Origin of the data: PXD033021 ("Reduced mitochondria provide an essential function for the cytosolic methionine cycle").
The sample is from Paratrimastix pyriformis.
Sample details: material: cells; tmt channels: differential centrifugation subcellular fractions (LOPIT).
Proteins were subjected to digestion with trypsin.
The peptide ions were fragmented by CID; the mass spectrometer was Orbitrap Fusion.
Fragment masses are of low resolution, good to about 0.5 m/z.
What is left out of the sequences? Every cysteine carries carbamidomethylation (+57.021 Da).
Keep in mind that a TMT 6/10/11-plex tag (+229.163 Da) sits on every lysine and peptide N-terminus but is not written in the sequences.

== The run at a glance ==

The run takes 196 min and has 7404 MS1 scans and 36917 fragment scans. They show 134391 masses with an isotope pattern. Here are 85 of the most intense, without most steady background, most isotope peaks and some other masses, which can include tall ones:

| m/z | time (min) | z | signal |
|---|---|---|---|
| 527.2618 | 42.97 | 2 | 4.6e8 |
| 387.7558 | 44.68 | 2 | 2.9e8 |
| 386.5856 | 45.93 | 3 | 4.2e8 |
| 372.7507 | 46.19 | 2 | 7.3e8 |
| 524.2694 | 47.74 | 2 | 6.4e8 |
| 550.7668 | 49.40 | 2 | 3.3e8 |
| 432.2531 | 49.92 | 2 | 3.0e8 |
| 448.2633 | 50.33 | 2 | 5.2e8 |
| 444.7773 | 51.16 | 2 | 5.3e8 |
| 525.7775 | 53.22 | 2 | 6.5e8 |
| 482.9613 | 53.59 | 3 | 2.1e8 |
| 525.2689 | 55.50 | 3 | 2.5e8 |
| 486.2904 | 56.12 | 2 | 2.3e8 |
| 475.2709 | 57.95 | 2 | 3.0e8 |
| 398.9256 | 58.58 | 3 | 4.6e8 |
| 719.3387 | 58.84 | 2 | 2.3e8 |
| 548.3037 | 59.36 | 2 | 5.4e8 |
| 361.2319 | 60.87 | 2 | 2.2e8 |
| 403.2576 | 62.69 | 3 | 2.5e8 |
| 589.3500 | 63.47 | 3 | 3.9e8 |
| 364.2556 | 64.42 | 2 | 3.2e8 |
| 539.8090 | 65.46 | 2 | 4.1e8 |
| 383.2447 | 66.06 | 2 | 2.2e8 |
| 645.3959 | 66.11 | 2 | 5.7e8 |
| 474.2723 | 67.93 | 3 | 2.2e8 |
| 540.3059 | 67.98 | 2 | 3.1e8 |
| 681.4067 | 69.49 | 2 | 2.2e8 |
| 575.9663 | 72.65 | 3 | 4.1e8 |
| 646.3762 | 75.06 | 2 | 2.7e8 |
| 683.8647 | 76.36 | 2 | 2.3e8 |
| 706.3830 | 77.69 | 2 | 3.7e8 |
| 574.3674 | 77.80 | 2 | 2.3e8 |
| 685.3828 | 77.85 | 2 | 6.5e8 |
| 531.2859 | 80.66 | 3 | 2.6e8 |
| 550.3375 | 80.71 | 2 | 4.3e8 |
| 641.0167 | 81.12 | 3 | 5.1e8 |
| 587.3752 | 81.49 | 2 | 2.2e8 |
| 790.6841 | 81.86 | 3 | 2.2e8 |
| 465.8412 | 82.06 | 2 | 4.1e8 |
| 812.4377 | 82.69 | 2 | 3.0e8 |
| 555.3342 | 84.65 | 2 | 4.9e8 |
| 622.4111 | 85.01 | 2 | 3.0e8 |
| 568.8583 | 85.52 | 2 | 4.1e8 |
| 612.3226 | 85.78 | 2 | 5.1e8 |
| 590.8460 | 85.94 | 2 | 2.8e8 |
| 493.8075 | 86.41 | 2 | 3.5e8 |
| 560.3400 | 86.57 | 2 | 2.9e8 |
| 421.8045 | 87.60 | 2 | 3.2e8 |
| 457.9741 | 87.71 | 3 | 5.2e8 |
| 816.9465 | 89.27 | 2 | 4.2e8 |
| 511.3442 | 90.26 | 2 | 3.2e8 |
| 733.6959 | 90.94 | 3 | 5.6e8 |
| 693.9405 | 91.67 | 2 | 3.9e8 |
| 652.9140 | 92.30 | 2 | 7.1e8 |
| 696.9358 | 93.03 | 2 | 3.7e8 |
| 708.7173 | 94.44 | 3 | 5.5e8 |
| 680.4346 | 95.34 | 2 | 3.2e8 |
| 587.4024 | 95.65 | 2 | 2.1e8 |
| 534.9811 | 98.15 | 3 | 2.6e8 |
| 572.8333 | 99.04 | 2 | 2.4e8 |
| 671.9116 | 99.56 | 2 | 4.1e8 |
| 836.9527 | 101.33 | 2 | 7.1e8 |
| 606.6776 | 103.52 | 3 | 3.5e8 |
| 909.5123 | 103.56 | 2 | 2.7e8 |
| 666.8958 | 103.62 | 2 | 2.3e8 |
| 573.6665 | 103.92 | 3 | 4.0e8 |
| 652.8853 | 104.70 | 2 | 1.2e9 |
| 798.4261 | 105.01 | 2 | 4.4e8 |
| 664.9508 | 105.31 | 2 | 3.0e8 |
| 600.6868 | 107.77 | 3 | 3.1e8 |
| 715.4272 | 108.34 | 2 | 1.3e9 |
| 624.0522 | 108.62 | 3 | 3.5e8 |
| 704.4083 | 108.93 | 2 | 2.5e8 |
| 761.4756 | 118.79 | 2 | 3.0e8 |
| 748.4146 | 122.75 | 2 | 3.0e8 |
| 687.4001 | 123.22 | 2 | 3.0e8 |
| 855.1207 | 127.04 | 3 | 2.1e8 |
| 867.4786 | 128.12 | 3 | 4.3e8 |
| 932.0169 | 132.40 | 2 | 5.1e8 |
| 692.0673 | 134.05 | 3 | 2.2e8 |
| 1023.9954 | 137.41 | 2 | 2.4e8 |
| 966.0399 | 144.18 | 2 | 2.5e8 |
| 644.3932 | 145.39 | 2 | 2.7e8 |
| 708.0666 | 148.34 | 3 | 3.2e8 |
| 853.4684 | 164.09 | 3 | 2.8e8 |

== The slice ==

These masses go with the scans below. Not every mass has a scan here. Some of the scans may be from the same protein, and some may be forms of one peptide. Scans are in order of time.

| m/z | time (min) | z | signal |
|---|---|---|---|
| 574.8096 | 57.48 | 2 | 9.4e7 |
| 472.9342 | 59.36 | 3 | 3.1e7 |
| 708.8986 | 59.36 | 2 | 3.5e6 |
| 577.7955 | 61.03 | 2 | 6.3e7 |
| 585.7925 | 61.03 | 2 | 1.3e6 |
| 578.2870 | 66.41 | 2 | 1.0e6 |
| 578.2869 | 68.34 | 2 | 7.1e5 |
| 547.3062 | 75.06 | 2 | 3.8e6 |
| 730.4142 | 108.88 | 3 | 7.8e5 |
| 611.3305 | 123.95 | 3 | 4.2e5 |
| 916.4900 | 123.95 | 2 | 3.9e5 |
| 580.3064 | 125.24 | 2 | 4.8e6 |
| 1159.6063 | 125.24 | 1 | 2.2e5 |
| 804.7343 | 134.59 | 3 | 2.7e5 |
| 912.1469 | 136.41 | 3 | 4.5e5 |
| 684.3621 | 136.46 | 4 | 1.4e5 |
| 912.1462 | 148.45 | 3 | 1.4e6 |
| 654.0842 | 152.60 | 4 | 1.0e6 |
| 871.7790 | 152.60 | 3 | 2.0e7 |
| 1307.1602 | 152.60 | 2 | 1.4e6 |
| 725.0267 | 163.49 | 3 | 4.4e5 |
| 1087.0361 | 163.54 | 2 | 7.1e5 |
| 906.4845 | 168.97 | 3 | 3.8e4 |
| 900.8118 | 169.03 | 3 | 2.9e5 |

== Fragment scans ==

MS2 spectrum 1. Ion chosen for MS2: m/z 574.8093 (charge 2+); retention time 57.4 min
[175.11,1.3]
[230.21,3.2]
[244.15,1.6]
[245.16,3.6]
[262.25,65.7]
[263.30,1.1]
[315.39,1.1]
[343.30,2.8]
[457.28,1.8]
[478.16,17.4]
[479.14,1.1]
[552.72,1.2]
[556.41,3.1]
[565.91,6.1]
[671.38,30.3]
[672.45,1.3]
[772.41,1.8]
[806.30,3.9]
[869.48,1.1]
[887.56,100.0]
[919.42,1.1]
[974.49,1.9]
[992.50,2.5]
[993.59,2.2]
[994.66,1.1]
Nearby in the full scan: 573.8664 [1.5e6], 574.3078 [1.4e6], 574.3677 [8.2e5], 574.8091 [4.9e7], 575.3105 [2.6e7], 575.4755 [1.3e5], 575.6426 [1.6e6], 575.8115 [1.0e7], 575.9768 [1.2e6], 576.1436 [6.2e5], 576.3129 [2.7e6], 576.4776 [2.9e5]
Peak annotations: y1 +R 175.11, y2 +S 262.25, y4 +TD 478.16, y7 +NVD 806.30, b1 +I 343.30, b2 +N 457.28, b3 +V 556.41, b4 +D 671.38, b5 +T 772.41, b6 +D 887.56, b7 +S 974.49, y2-NH3 245.16, b6-H2O 869.48, prec-H2O²⁺ 565.91, y4 M+1 479.14, b4 M+1 672.45
Peptide: INVDTDSR
Estimated confidence: 99%
Other candidates: none close
Source protein: fructose-bisphosphate aldolase (FBA, A0SNW9)

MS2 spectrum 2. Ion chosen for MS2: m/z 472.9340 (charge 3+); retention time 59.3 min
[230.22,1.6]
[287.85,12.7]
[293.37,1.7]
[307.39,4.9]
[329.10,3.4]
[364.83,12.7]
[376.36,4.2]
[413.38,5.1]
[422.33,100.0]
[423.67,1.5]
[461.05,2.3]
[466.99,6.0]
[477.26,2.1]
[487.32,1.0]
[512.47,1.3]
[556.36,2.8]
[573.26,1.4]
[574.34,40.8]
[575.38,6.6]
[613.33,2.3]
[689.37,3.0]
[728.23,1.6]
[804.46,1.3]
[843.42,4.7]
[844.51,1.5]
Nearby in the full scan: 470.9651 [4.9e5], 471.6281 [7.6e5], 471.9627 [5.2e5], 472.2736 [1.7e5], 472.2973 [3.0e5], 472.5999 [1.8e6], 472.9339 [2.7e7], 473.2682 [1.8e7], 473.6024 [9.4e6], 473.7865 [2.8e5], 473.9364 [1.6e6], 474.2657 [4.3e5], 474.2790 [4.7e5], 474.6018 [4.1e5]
Peak annotations: y1 +K 376.36, y2 +T 477.26, y3 +P 574.34, y3²⁺ 287.85, y4 +D 689.37, y5 +D 804.46, b1 +V 329.10, b3 +FH 613.33, b3²⁺ 307.39, b4²⁺ +D 364.83, b5 +D 843.42, b5²⁺ 422.33, y3-H2O 556.36, b5-H2O²⁺ 413.38, prec-H2O³⁺ 466.99, y3 M+1 575.38, b5 M+1 844.51
Peptide: VFHDDPTK
Estimated confidence: 99%
Other candidates: none close
Source protein: fructose-bisphosphate aldolase (FBA, A0SNW9)

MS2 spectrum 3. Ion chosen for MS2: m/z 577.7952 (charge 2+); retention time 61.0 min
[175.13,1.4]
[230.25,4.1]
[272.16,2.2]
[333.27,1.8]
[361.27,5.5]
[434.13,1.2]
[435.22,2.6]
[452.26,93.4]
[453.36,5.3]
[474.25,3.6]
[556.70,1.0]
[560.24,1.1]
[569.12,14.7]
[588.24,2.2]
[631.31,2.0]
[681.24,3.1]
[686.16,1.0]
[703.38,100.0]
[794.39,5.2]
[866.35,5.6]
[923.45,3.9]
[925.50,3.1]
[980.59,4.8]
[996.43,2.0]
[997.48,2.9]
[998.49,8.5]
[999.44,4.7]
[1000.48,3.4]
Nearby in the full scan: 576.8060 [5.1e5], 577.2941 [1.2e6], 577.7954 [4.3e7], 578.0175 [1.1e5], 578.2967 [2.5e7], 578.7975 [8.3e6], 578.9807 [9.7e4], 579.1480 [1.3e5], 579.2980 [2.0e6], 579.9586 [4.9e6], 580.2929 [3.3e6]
Peak annotations: y1 +R 175.13, y4 +YGG 452.26, y6 +ND 681.24, y7 +I 794.39, b1 +M 361.27, b2 +I 474.25, b3 +N 588.24, b4 +D 703.38, b5 +Y 866.35, b6 +G 923.45, b7 +G 980.59, y3-NH3 272.16, y4-NH3 435.22, a1 333.27, prec-H2O²⁺ 569.12, y4 M+1 453.36
Peptide: MINDYGGR
Estimated confidence: 99%
Other candidates: none close
Source protein: fructose-bisphosphate aldolase (FBA, A0SNW9)

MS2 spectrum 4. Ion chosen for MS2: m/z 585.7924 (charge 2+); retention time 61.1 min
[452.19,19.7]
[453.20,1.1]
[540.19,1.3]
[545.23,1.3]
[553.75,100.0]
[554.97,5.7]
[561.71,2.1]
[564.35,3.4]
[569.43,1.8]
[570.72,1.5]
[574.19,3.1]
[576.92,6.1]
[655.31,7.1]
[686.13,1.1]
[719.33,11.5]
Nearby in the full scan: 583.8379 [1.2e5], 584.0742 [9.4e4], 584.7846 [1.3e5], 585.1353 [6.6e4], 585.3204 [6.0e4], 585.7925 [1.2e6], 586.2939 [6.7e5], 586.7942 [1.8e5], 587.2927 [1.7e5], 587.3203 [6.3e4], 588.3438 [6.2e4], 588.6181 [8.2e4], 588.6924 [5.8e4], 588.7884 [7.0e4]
Peak annotations: y4 452.19, b4 719.33, prec-H2O²⁺ 576.92, y4 M+1 453.20
Peptide: M[+15.9949]INDYGGR
Estimated confidence: 60%
Other candidates: other (40%)
Source protein: fructose-bisphosphate aldolase (FBA, A0SNW9), if the peptide is right

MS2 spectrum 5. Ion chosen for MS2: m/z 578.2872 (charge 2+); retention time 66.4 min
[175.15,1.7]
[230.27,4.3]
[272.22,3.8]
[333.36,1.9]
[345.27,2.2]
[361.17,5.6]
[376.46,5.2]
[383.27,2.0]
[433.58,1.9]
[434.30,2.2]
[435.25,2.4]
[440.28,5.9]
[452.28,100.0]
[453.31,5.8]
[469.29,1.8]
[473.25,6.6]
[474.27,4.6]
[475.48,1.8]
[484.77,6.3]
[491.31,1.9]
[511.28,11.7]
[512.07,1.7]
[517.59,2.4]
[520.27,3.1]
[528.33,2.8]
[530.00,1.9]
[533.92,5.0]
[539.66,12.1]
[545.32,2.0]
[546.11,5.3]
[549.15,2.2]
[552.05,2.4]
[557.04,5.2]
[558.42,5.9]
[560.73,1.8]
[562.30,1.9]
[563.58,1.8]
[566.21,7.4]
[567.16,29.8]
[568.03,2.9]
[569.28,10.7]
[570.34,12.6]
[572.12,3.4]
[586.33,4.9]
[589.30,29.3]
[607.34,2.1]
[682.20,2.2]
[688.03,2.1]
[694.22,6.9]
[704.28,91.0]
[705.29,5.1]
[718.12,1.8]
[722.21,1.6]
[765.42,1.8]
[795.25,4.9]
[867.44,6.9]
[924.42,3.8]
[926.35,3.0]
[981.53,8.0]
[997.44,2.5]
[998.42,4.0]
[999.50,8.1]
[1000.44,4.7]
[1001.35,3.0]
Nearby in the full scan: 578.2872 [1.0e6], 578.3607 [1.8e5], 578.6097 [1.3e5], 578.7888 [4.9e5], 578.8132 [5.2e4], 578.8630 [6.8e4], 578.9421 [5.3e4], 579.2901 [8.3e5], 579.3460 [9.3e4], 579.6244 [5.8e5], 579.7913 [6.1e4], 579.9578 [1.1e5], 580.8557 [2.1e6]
Compared with scan 3, this peptide measures about 0.98 Da heavier. Shared peaks include scan 3's b1, y1 and y4.
Peak annotations: y1 +R 175.15, y4 +YGG 452.28, y5 +D 567.16, y6 +N[+0.9840] 682.20, y7 +I 795.25, b1 +M 361.17, b3 +IN[+0.9840] 589.30, b4 +D 704.28, b5 +Y 867.44, b6 +G 924.42, b7 +G 981.53, y4-NH3 435.25, y5-H2O 549.15, prec-H2O²⁺ 569.28, y4 M+1 453.31, y5 M+1 568.03, b4 M+1 705.29
Peptide: MIN[+0.9840]DYGGR
Estimated confidence: 99%
Other candidates: none close
Source protein: fructose-bisphosphate aldolase (FBA, A0SNW9)

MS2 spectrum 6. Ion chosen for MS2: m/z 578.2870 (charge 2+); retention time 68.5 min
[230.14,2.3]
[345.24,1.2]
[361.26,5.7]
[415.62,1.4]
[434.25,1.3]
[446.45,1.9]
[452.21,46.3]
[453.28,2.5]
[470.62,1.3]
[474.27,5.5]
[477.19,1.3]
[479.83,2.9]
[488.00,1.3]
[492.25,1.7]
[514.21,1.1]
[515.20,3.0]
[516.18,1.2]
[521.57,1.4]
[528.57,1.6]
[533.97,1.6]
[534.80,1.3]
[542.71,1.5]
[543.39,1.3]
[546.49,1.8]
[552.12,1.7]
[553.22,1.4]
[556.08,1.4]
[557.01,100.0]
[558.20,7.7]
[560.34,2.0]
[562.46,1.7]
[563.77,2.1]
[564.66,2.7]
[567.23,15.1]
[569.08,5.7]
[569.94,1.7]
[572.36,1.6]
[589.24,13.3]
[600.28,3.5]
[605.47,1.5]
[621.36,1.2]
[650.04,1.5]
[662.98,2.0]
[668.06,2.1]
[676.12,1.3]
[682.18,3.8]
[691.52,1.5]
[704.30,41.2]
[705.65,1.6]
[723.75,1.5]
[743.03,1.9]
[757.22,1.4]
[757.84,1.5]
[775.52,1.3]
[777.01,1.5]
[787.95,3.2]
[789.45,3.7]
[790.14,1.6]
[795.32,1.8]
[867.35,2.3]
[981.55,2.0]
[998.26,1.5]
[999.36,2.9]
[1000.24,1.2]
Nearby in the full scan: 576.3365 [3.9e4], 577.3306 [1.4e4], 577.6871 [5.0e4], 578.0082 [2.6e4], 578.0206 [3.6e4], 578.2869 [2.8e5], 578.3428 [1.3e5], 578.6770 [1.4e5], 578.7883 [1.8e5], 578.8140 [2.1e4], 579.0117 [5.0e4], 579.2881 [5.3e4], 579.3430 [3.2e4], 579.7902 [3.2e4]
The same precursor as scan 5, but 2 min later. Recurring here: that scan's b1, b3, b4, b5, b7, y4, y5 and y6.
Peak annotations: y4 452.21, y5 +D 567.23, y6 +N[+0.9840] 682.18, b1 +M 361.26, b2 +I 474.27, b3 +N[+0.9840] 589.24, b4 +D 704.30, b5 +Y 867.35, b7 +GG 981.55, y4 M+1 453.28
Peptide: MIN[+0.9840]DYGGR
Estimated confidence: 99%
Other candidates: none close
Source protein: fructose-bisphosphate aldolase (FBA, A0SNW9)

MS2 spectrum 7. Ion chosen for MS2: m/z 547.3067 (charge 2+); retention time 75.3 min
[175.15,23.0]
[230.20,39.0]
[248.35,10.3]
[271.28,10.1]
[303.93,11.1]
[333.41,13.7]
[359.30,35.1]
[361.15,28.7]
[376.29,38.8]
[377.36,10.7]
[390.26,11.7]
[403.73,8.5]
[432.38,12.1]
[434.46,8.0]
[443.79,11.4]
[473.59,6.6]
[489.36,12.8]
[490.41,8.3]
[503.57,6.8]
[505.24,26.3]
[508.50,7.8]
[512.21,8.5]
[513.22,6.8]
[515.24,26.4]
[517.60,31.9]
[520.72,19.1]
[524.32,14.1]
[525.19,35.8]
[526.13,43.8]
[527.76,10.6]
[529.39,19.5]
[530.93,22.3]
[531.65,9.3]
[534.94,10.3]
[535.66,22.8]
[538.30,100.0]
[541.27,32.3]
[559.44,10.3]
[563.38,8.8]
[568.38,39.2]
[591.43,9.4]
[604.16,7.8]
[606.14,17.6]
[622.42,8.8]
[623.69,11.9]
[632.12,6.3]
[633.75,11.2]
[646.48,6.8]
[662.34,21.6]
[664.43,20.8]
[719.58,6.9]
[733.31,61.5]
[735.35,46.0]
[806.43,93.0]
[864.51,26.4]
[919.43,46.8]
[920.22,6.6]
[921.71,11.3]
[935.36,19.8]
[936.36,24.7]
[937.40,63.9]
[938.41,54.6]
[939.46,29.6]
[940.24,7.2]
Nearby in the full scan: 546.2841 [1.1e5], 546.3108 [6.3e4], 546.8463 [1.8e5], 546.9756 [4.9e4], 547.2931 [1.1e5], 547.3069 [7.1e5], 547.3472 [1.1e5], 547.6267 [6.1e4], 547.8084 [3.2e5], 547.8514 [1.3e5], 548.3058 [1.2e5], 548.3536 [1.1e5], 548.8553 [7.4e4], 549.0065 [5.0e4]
Peak annotations: y1 +R 175.15, y3 +AI 359.30, y6 +MTA 662.34, y7 +A 733.31, b1 +M 361.15, b3 +AM 563.38, b4 +T 664.43, b5 +A 735.35, b6 +A 806.43, b7 +I 919.43, b4-H2O 646.48, prec-H2O²⁺ 538.30
Peptide: MAMTAAIR
Estimated confidence: 99%
Other candidates: none close
Source protein: fructose-bisphosphate aldolase (FBA, A0SNW9)

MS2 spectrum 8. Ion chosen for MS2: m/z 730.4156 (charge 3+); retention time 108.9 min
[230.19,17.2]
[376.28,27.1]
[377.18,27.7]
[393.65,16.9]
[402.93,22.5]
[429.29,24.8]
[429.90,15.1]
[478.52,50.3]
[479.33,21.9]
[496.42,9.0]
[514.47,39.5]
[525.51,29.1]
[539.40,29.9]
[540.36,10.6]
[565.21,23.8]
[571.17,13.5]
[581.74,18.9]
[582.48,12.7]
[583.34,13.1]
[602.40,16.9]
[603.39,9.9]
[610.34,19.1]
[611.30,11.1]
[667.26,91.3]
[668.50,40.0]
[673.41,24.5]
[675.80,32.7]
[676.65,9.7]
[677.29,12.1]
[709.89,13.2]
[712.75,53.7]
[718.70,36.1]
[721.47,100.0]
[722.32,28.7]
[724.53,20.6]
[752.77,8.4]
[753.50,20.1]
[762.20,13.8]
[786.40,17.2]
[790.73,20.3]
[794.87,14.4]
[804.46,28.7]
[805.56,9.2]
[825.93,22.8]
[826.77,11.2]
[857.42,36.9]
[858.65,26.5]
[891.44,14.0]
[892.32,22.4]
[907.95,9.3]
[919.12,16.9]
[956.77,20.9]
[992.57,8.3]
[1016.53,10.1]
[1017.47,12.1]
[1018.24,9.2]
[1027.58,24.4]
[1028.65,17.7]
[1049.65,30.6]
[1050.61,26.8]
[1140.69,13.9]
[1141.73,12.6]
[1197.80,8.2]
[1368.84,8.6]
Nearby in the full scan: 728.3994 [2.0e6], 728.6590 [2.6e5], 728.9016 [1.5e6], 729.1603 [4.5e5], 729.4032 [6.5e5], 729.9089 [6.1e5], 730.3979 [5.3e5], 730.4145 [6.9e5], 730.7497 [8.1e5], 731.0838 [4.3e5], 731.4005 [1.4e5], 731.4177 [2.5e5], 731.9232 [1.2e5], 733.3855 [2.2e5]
Peak annotations: y1 +K 376.28, y2 +Y 539.40, y3 +A 610.34, y5 +HG 804.46, y5²⁺ 402.93, y6 +S 891.44, y7 +T 992.57, y8 +G 1049.65, y8²⁺ 525.51, y9²⁺ +I 581.74, b4 602.40, b5 +A 673.41, b7 +LA 857.42, b9 +VA 1027.58, b9²⁺ 514.47, b10 +I 1140.69, b10²⁺ 571.17, b11 +G 1197.80, b14²⁺ +TSH 762.20, b15²⁺ +G 790.73, b16²⁺ +A 825.93, b17²⁺ +Y 907.95, y4 or y11²⁺ 667.26, b6 or y5-H2O 786.40, prec-H2O³⁺ 724.53, y2 M+1 540.36, y5 M+1 805.56, b9 M+1 1028.65, b10 M+1 1141.73
Peptide: TGVDALAVAIGTSHGAYK
Estimated confidence: 99%
Other candidates: none close
Source protein: fructose-bisphosphate aldolase (FBA, A0SNW9)

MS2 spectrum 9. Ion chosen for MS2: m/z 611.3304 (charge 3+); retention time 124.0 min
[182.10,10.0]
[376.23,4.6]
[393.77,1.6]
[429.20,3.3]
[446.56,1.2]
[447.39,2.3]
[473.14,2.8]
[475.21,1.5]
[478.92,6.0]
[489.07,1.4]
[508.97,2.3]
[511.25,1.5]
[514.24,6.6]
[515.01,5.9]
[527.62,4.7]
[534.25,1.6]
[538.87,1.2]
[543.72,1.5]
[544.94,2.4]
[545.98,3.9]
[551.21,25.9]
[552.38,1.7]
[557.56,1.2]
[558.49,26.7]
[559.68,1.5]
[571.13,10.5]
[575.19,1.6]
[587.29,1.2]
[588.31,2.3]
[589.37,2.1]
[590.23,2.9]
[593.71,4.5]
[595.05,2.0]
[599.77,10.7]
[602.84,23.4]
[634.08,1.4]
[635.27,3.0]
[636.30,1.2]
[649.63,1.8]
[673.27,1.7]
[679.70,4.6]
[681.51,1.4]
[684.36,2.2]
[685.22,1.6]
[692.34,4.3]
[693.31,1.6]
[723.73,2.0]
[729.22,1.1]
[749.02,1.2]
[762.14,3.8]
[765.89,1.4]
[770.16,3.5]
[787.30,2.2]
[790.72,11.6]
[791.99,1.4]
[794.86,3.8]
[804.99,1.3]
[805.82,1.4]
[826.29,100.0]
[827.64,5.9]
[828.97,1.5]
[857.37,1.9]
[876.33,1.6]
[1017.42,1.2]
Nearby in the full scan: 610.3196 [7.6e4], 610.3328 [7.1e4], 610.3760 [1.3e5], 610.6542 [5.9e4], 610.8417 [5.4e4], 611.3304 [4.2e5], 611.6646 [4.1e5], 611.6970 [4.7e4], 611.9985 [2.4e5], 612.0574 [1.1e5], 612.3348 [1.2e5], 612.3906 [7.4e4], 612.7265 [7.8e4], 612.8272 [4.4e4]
Against scan 8, the neutral mass is about 357.26 Da lighter. The peaks in common include scan 8's b9²⁺, b10²⁺, b14²⁺, b15²⁺ and b16²⁺. Shifted by that mass: that scan's y2 to 182.10 (y1 here), y5 to 447.39 (y4 here), y7 to 635.27 (y6 here), y8 to 692.34 (y7 here).
Peak annotations: y1 +Y 182.10, y4 +HGA 447.39, y6 +TS 635.27, y7 +G 692.34, b8²⁺ 478.92, b9²⁺ +A 514.24, b10²⁺ +I 571.13, b11²⁺ +G 599.77, b14²⁺ +TSH 762.14, b15²⁺ +G 790.72, b16²⁺ +A 826.29, b13-H2O²⁺ 684.36, y6 M+1 636.30, y7 M+1 693.31
Peptide: TGVDALAVAIGTSHGAY
Estimated confidence: 99%
Other candidates: none close
Source protein: fructose-bisphosphate aldolase (FBA, A0SNW9)

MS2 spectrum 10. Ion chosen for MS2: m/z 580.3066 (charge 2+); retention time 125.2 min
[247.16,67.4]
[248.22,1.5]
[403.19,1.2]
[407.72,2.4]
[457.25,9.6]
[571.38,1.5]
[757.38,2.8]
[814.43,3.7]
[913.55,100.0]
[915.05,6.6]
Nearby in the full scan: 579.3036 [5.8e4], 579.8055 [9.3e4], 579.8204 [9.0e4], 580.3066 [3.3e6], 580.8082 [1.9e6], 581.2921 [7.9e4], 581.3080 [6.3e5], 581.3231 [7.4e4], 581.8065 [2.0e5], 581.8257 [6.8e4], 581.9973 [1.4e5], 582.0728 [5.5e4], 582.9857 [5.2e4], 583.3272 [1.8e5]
Peak annotations: y2 +PM 247.16, y4 +GV 403.19, b5 757.38, b6 +G 814.43, b7 +V 913.55, b7²⁺ 457.25
Peptide: MPEAVGVPM
Estimated confidence: 90%
Other candidates: none close
Source protein: fructose-bisphosphate aldolase (FBA, A0SNW9)

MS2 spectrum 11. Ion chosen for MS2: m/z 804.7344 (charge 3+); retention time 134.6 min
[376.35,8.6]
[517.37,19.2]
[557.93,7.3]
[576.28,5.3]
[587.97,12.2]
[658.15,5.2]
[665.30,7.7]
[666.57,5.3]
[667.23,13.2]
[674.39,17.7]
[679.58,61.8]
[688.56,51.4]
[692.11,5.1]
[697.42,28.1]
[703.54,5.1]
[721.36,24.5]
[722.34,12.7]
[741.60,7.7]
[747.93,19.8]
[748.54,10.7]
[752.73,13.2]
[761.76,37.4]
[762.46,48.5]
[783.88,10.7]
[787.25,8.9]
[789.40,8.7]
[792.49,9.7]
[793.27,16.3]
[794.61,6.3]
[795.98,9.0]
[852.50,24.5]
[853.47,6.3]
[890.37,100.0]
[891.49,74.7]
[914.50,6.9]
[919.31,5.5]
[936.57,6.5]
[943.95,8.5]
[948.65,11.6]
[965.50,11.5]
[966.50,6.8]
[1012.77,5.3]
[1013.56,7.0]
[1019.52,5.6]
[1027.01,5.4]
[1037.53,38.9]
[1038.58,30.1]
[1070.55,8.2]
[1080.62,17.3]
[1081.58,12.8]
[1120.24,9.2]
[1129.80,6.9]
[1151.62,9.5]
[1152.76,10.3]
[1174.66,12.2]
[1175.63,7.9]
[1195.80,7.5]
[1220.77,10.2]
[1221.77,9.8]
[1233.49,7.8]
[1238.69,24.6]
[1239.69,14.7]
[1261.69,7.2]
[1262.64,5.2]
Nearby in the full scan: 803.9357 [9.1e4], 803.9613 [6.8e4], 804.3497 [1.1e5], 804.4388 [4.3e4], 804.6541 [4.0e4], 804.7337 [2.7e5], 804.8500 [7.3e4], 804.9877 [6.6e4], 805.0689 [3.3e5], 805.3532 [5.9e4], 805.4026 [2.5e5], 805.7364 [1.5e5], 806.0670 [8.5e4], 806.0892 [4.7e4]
Peak annotations: y7 890.37, y8 +F 1037.53, y9 +H 1174.66, y9²⁺ 587.97, y10 +S 1261.69, y11²⁺ +A 667.23, b5 721.36, b6 +M 852.50, b7 +I 965.50, b8 +D 1080.62, b9 +A 1151.62, b9²⁺ 576.28, b10 +S 1238.69, b11²⁺ +H 688.56, b12²⁺ +F 761.76, b15²⁺ +PFE 948.65, y8-H2O 1019.52, b11-H2O²⁺ 679.58, y4 or b3-H2O 517.37, b5 M+1 722.34, b6 M+1 853.47, b7 M+1 966.50, y8 M+1 1038.58, b8 M+1 1081.58, y9 M+1 1175.63, b10 M+1 1239.69, y10 M+1 1262.64
Peptide: GFTSVMIDASHFPFEENVR
Estimated confidence: 99%
Other candidates: none close
Source protein: fructose-bisphosphate aldolase (FBA, A0SNW9)

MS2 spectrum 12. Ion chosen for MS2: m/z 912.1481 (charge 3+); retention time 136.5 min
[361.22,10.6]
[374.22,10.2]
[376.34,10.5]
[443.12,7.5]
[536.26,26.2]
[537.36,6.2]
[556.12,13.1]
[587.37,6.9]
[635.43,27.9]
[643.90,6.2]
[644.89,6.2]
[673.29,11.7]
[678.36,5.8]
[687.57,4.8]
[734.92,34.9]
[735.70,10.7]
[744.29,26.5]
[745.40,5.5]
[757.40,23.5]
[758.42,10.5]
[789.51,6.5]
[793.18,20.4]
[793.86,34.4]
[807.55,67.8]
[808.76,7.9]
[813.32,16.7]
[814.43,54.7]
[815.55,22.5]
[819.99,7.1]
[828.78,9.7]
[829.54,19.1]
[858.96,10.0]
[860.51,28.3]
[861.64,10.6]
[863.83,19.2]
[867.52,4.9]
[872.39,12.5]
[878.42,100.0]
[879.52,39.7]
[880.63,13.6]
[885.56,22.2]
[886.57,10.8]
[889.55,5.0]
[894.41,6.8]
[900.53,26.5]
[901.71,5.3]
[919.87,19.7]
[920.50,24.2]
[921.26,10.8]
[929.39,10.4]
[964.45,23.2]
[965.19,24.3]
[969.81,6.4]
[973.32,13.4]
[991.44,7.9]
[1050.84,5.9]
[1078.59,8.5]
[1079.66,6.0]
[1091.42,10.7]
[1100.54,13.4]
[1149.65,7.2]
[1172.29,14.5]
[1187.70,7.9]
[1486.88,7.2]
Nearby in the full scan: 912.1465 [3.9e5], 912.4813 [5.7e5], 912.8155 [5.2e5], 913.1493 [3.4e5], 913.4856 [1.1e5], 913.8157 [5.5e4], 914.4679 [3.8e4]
Peak annotations: y1 +K 376.34, y2 +C 536.26, y3 +V 635.43, y5 +N[+0.9840]G 807.55, y6 +A 878.42, y7 +I 991.44, y8 +S 1078.59, y9 +A 1149.65, y21²⁺ 1187.70, b1 +M 361.22, b3 +PE 587.37, b5 +AV 757.40, b6 +G 814.43, b10²⁺ 643.90, b11²⁺ +S 687.57, b12 +I 1486.88, b12²⁺ 744.29, b13²⁺ +V 793.86, b14²⁺ +A 828.78, b15²⁺ +S 872.39, b16²⁺ +I 929.39, b17²⁺ +A 964.45, b20²⁺ +N[+0.9840]GV 1100.54, y6-H2O 860.51, b11-H2O²⁺ 678.36, b12-H2O²⁺ 734.92, b14-H2O²⁺ 819.99, y2 M+1 537.36, b5 M+1 758.42, b6 M+1 815.55, y6-H2O M+1 861.64, y6 M+1 879.52, y8 M+1 1079.66
Peptide: MPEAVGVPM[+15.9949]ESIVASIAN[+0.9840]GVCK
Estimated confidence: 95%
Other candidates: none close
Source protein: fructose-bisphosphate aldolase (FBA, A0SNW9)

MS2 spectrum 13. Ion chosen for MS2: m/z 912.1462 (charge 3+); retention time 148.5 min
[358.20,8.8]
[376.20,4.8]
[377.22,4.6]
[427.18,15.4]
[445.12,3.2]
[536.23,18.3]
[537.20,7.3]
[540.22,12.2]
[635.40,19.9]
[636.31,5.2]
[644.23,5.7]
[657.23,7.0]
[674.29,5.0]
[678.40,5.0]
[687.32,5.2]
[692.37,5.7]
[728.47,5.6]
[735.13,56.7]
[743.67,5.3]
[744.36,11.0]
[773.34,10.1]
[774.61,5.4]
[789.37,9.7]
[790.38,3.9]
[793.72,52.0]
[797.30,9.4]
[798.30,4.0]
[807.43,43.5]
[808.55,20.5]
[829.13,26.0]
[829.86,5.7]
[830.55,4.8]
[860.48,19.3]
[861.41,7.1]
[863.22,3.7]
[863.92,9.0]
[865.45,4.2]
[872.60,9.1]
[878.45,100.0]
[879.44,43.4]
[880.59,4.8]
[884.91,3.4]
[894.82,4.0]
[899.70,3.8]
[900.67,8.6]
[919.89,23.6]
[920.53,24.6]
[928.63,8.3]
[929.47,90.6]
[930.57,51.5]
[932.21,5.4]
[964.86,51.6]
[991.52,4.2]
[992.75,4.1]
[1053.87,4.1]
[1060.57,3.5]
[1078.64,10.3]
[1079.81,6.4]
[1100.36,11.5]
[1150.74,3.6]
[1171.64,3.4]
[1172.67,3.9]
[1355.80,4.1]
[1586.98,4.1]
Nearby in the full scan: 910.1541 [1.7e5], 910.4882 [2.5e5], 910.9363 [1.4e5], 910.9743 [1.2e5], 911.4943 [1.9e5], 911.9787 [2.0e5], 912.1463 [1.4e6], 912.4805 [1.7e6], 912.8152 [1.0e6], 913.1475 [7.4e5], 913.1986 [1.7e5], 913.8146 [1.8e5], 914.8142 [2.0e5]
The same precursor as scan 12, but 12 min later. A modification may sit on another residue here, which would move the fragments between the two sites. Recurring here: that scan's b20²⁺, y1, y2, y3, y5, y6, y7 and y8.
Peak annotations: y1 +K 376.20, y2 +C 536.23, y3 +V 635.40, y4 +G 692.37, y5 +N[+0.9840] 807.43, y6 +A 878.45, y7 +I 991.52, y8 +S 1078.64, y8²⁺ 540.22, b1 +M[+15.9949] 377.22, b4 +PEA 674.29, b5 +V 773.34, b6 +G 830.55, b7 +V 929.47, b11²⁺ 687.32, b12²⁺ +I 744.36, b13²⁺ +V 793.72, b14²⁺ +A 829.13, b15²⁺ +S 872.60, b17²⁺ +IA 964.86, b20²⁺ +N[+0.9840]GV 1100.36, y1-H2O 358.20, y6-H2O 860.48, y8-H2O 1060.57, b11-H2O²⁺ 678.40, b12-H2O²⁺ 735.13, b16-H2O²⁺ 919.89, y13²⁺ or y5-H2O 789.37, b15-H2O²⁺ or b15-NH3²⁺ 863.92, y2 M+1 537.20, y3 M+1 636.31, y5 M+1 808.55, y6 M+1 879.44, b7 M+1 930.57, y8 M+1 1079.81
Peptide: M[+15.9949]PEAVGVPMESIVASIAN[+0.9840]GVCK
Estimated confidence: 98%
Other candidates: none close
Source protein: fructose-bisphosphate aldolase (FBA, A0SNW9)

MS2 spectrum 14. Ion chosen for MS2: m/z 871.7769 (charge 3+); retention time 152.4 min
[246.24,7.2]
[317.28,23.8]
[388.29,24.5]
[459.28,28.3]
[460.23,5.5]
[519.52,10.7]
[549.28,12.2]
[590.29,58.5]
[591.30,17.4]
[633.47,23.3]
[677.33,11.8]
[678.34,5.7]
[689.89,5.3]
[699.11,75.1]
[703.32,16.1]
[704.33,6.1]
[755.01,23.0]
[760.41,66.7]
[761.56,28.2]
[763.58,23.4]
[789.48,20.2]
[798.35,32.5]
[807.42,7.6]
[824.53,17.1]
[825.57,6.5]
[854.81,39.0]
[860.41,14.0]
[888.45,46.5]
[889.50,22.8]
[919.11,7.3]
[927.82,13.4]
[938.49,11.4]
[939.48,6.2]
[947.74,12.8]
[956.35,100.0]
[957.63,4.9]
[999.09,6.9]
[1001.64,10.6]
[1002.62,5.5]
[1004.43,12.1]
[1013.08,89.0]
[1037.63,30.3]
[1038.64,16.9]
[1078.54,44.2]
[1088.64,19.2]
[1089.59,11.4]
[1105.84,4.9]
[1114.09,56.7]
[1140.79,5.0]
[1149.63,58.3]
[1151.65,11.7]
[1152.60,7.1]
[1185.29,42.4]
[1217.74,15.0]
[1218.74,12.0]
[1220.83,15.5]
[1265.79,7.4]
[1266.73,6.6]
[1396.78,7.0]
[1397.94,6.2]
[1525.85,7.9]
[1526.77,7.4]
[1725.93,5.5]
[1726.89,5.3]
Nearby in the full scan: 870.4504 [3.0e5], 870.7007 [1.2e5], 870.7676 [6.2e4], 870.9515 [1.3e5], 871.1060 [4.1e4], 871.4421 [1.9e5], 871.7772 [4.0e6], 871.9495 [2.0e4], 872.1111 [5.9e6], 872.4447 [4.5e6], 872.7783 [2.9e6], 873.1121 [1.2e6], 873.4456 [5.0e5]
Peak annotations: y2 +AR 246.24, y3 +A 317.28, y4 +A 388.29, y5 +A 459.28, y6 +M 590.29, y7 +I 703.32, y8 +G 760.41, y9 +Q 888.45, y10 +L 1001.64, y11 +S 1088.64, y12 +E 1217.74, y19²⁺ 1004.43, b3 +YGV 549.28, b5 +GA 677.33, b6 +F 824.53, b7 +N 938.49, b8 +V 1037.63, b8²⁺ 519.52, b9 +N 1151.65, b10 +N 1265.79, b10²⁺ 633.47, b11 +M 1396.78, b11²⁺ 699.11, b12 +E 1525.85, b12²⁺ 763.58, b14 +SL 1725.93, b15²⁺ +Q 927.82, b16²⁺ +G 956.35, b11-H2O²⁺ 689.89, b14-H2O²⁺ 854.81, y5 M+1 460.23, y6 M+1 591.30, b5 M+1 678.34, y7 M+1 704.33, y8 M+1 761.56, b6 M+1 825.57, y9 M+1 889.50, b7 M+1 939.48, y10 M+1 1002.62, b8 M+1 1038.64, y11 M+1 1089.59, b9 M+1 1152.60, y12 M+1 1218.74, b10 M+1 1266.73, b11 M+1 1397.94, b12 M+1 1526.77, b14 M+1 1726.89
Peptide: YGVGAFNVNNMESLQGIMAAAAR
Estimated confidence: 99%
Other candidates: none close
Source protein: fructose-bisphosphate aldolase (FBA, A0SNW9)

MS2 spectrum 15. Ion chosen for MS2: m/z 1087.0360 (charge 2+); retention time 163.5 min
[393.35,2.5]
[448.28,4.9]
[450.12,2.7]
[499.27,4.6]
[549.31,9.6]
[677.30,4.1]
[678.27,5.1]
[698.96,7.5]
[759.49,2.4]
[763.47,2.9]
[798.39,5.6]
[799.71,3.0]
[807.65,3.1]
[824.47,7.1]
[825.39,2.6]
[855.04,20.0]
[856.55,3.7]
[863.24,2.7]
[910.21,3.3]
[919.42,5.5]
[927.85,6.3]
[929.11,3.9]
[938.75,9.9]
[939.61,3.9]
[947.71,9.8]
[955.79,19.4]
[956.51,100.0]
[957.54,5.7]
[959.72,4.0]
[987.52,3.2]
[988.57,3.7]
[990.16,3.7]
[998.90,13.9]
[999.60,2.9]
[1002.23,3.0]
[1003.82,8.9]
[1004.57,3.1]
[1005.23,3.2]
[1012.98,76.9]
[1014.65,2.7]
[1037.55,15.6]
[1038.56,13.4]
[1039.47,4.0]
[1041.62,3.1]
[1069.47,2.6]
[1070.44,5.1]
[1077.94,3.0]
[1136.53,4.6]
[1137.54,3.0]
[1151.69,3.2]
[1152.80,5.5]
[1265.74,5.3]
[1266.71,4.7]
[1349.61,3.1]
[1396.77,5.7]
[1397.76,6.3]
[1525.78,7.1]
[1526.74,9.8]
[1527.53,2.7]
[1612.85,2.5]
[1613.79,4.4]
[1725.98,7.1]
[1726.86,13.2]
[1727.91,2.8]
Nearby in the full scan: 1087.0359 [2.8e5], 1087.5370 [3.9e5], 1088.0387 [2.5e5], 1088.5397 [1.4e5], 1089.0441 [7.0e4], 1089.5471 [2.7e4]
Against scan 14, the neutral mass is about 440.25 Da lighter. The peaks in common include that scan's b6, b7, b8, b9, b10, b11, b12 and b14. Moved by the same mass: that scan's y9 to 448.28 (y4 here).
Peak annotations: y4 448.28, y10 1136.53, y12 +NV 1349.61, b1 +Y 393.35, b2 +G 450.12, b3 +V 549.31, b5 +GA 677.30, b6 +F 824.47, b7 +N 938.75, b8 +V 1037.55, b9 +N 1151.69, b10 +N 1265.74, b11 +M 1396.77, b12 +E 1525.78, b13 +S 1612.85, b14 +L 1725.98, y7-H2O 759.49, y9-H2O 1004.57, b6 M+1 825.39, b7 M+1 939.61, y10 M+1 1137.54, b10 M+1 1266.71, b11 M+1 1397.76
Peptide: YGVGAFNVNNMESLQGIM
Estimated confidence: 99%
Other candidates: none close
Source protein: fructose-bisphosphate aldolase (FBA, A0SNW9)

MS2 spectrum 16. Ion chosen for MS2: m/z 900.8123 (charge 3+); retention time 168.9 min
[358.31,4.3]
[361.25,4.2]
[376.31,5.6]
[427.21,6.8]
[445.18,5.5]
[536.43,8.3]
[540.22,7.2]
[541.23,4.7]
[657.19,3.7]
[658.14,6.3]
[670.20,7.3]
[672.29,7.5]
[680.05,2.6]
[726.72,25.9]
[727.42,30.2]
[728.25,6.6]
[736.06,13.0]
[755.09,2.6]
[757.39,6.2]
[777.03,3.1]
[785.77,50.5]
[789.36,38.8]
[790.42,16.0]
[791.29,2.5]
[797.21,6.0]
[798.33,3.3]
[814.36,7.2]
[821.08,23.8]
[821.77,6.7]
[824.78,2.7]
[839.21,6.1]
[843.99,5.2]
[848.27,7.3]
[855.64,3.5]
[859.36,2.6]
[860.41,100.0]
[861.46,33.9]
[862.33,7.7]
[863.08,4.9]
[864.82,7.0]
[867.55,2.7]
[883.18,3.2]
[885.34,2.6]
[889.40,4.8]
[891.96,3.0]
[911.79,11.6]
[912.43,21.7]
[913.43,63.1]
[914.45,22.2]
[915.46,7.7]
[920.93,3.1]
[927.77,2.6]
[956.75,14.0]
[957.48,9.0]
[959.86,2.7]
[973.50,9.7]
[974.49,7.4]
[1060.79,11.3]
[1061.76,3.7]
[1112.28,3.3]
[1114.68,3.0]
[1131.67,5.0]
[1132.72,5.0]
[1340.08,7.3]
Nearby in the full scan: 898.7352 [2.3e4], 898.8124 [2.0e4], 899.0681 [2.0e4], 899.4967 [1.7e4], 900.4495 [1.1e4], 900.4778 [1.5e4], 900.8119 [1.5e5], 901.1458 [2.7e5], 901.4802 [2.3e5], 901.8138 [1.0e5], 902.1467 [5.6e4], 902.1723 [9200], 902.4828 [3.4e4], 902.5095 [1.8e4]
Relative to scan 10, the neutral mass is about 1540.82 Da heavier. The peaks in common include that scan's b5, b6 and b7.
Peak annotations: y1 +K 376.31, y2 +C 536.43, y5 +N[-17.0265]GV 789.36, y6 +A 860.41, y7 +I 973.50, y9 +AS 1131.67, y11²⁺ +IV 672.29, b1 +M 361.25, b5 757.39, b6 +G 814.36, b7 +V 913.43, b12²⁺ 736.06, b13²⁺ +V 785.77, b14²⁺ +A 821.08, b16²⁺ +SI 920.93, b17²⁺ +A 956.75, b12-H2O²⁺ 726.72, b16-H2O²⁺ or b16-NH3²⁺ 912.43, y5 M+1 790.42, y6 M+1 861.46, b7 M+1 914.45, y7 M+1 974.49
Peptide: MPEAVGVPMESIVASIAN[-17.0265]GVCK
Estimated confidence: 70%
Other candidates: other (30%)
Source protein: fructose-bisphosphate aldolase (FBA, A0SNW9), if the peptide is right

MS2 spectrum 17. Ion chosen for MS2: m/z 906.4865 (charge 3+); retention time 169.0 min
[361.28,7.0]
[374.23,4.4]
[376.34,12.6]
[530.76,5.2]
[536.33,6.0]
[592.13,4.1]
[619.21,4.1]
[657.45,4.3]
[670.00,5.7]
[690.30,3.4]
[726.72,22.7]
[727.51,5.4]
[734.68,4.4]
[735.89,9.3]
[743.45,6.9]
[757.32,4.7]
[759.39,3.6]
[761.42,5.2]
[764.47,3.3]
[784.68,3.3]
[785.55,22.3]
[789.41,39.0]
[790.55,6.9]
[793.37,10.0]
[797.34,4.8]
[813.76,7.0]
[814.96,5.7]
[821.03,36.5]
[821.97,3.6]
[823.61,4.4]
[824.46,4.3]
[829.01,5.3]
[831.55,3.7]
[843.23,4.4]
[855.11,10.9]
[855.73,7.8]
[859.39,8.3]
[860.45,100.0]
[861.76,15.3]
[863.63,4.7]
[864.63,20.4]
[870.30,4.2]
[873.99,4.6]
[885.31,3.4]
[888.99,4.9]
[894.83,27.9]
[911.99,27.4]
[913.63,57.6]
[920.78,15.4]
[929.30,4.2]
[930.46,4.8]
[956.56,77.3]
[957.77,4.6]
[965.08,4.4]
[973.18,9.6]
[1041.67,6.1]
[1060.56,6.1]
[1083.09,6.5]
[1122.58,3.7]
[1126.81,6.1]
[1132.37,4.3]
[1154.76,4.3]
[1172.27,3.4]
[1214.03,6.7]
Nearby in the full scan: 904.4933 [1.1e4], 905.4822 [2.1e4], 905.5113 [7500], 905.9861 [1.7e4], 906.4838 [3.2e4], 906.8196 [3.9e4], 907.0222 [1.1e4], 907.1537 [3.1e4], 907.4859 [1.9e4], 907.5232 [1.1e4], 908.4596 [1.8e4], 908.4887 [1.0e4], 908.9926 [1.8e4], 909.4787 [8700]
Relative to scan 13, this peptide measures about 16.98 Da lighter. Shared peaks include that scan's y1 and y2. Moved by the same mass, divided by the ion's charge: that scan's b12²⁺ to 735.89, b13²⁺ to 785.55, b14²⁺ to 821.03, b17²⁺ to 956.56.
Peak annotations: y1 +K 376.34, y2 +C 536.33, y13²⁺ 789.41, b1 +M 361.28, b5 757.32, b7 +GV 913.63, b12²⁺ 735.89, b13²⁺ +V 785.55, b14²⁺ +A 821.03, b15²⁺ +S 864.63, b17²⁺ +IA 956.56, y6-H2O 859.39, y6-NH3 860.45, b16-H2O²⁺ 911.99
Peptide: MPEAVGVPMESIVASIANGVCK
Estimated confidence: 90%
Other candidates: none close
Source protein: fructose-bisphosphate aldolase (FBA, A0SNW9)

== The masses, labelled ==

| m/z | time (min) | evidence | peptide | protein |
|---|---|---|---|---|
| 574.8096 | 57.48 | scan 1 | INVDTDSR | FBA |
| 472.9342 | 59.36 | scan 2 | VFHDDPTK | FBA |
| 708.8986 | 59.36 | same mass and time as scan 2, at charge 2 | VFHDDPTK | FBA |
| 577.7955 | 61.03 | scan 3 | MINDYGGR | FBA |
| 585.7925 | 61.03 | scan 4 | M[+15.9949]INDYGGR (uncertain) | FBA, if the peptide is right |
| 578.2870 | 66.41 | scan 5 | MIN[+0.9840]DYGGR | FBA |
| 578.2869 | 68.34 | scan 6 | MIN[+0.9840]DYGGR | FBA |
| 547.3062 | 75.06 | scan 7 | MAMTAAIR | FBA |
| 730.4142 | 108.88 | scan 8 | TGVDALAVAIGTSHGAYK | FBA |
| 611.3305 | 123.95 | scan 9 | TGVDALAVAIGTSHGAY | FBA |
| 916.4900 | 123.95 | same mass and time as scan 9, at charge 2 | TGVDALAVAIGTSHGAY | FBA |
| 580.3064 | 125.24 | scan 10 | MPEAVGVPM | FBA |
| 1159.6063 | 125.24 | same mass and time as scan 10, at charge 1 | MPEAVGVPM | FBA |
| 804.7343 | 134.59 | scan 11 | GFTSVMIDASHFPFEENVR | FBA |
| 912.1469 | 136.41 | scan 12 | MPEAVGVPM[+15.9949]ESIVASIAN[+0.9840]GVCK | FBA |
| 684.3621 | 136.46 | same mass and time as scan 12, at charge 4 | MPEAVGVPM[+15.9949]ESIVASIAN[+0.9840]GVCK | FBA |
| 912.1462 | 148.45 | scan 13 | M[+15.9949]PEAVGVPMESIVASIAN[+0.9840]GVCK | FBA |
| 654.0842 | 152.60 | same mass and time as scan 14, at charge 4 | YGVGAFNVNNMESLQGIMAAAAR | FBA |
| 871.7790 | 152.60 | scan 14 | YGVGAFNVNNMESLQGIMAAAAR | FBA |
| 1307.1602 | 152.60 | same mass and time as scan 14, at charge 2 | YGVGAFNVNNMESLQGIMAAAAR | FBA |
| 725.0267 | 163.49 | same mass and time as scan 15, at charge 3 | YGVGAFNVNNMESLQGIM | FBA |
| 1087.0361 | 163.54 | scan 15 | YGVGAFNVNNMESLQGIM | FBA |
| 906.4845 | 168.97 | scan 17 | MPEAVGVPMESIVASIANGVCK | FBA |
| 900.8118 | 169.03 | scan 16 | MPEAVGVPMESIVASIAN[-17.0265]GVCK (uncertain) | FBA, if the peptide is right |

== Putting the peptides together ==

- Scans 1, 2, 3, 5, 6, 7, 8, 9, 10, 11, 12, 13, 14, 15 and 17: 11 peptides of fructose-bisphosphate aldolase (FBA, A0SNW9). These scans cover residues 18-40, 98-116, 165-182, 220-265 and 267-274 of its 323 residues. Scans 4 and 16 may belong here too.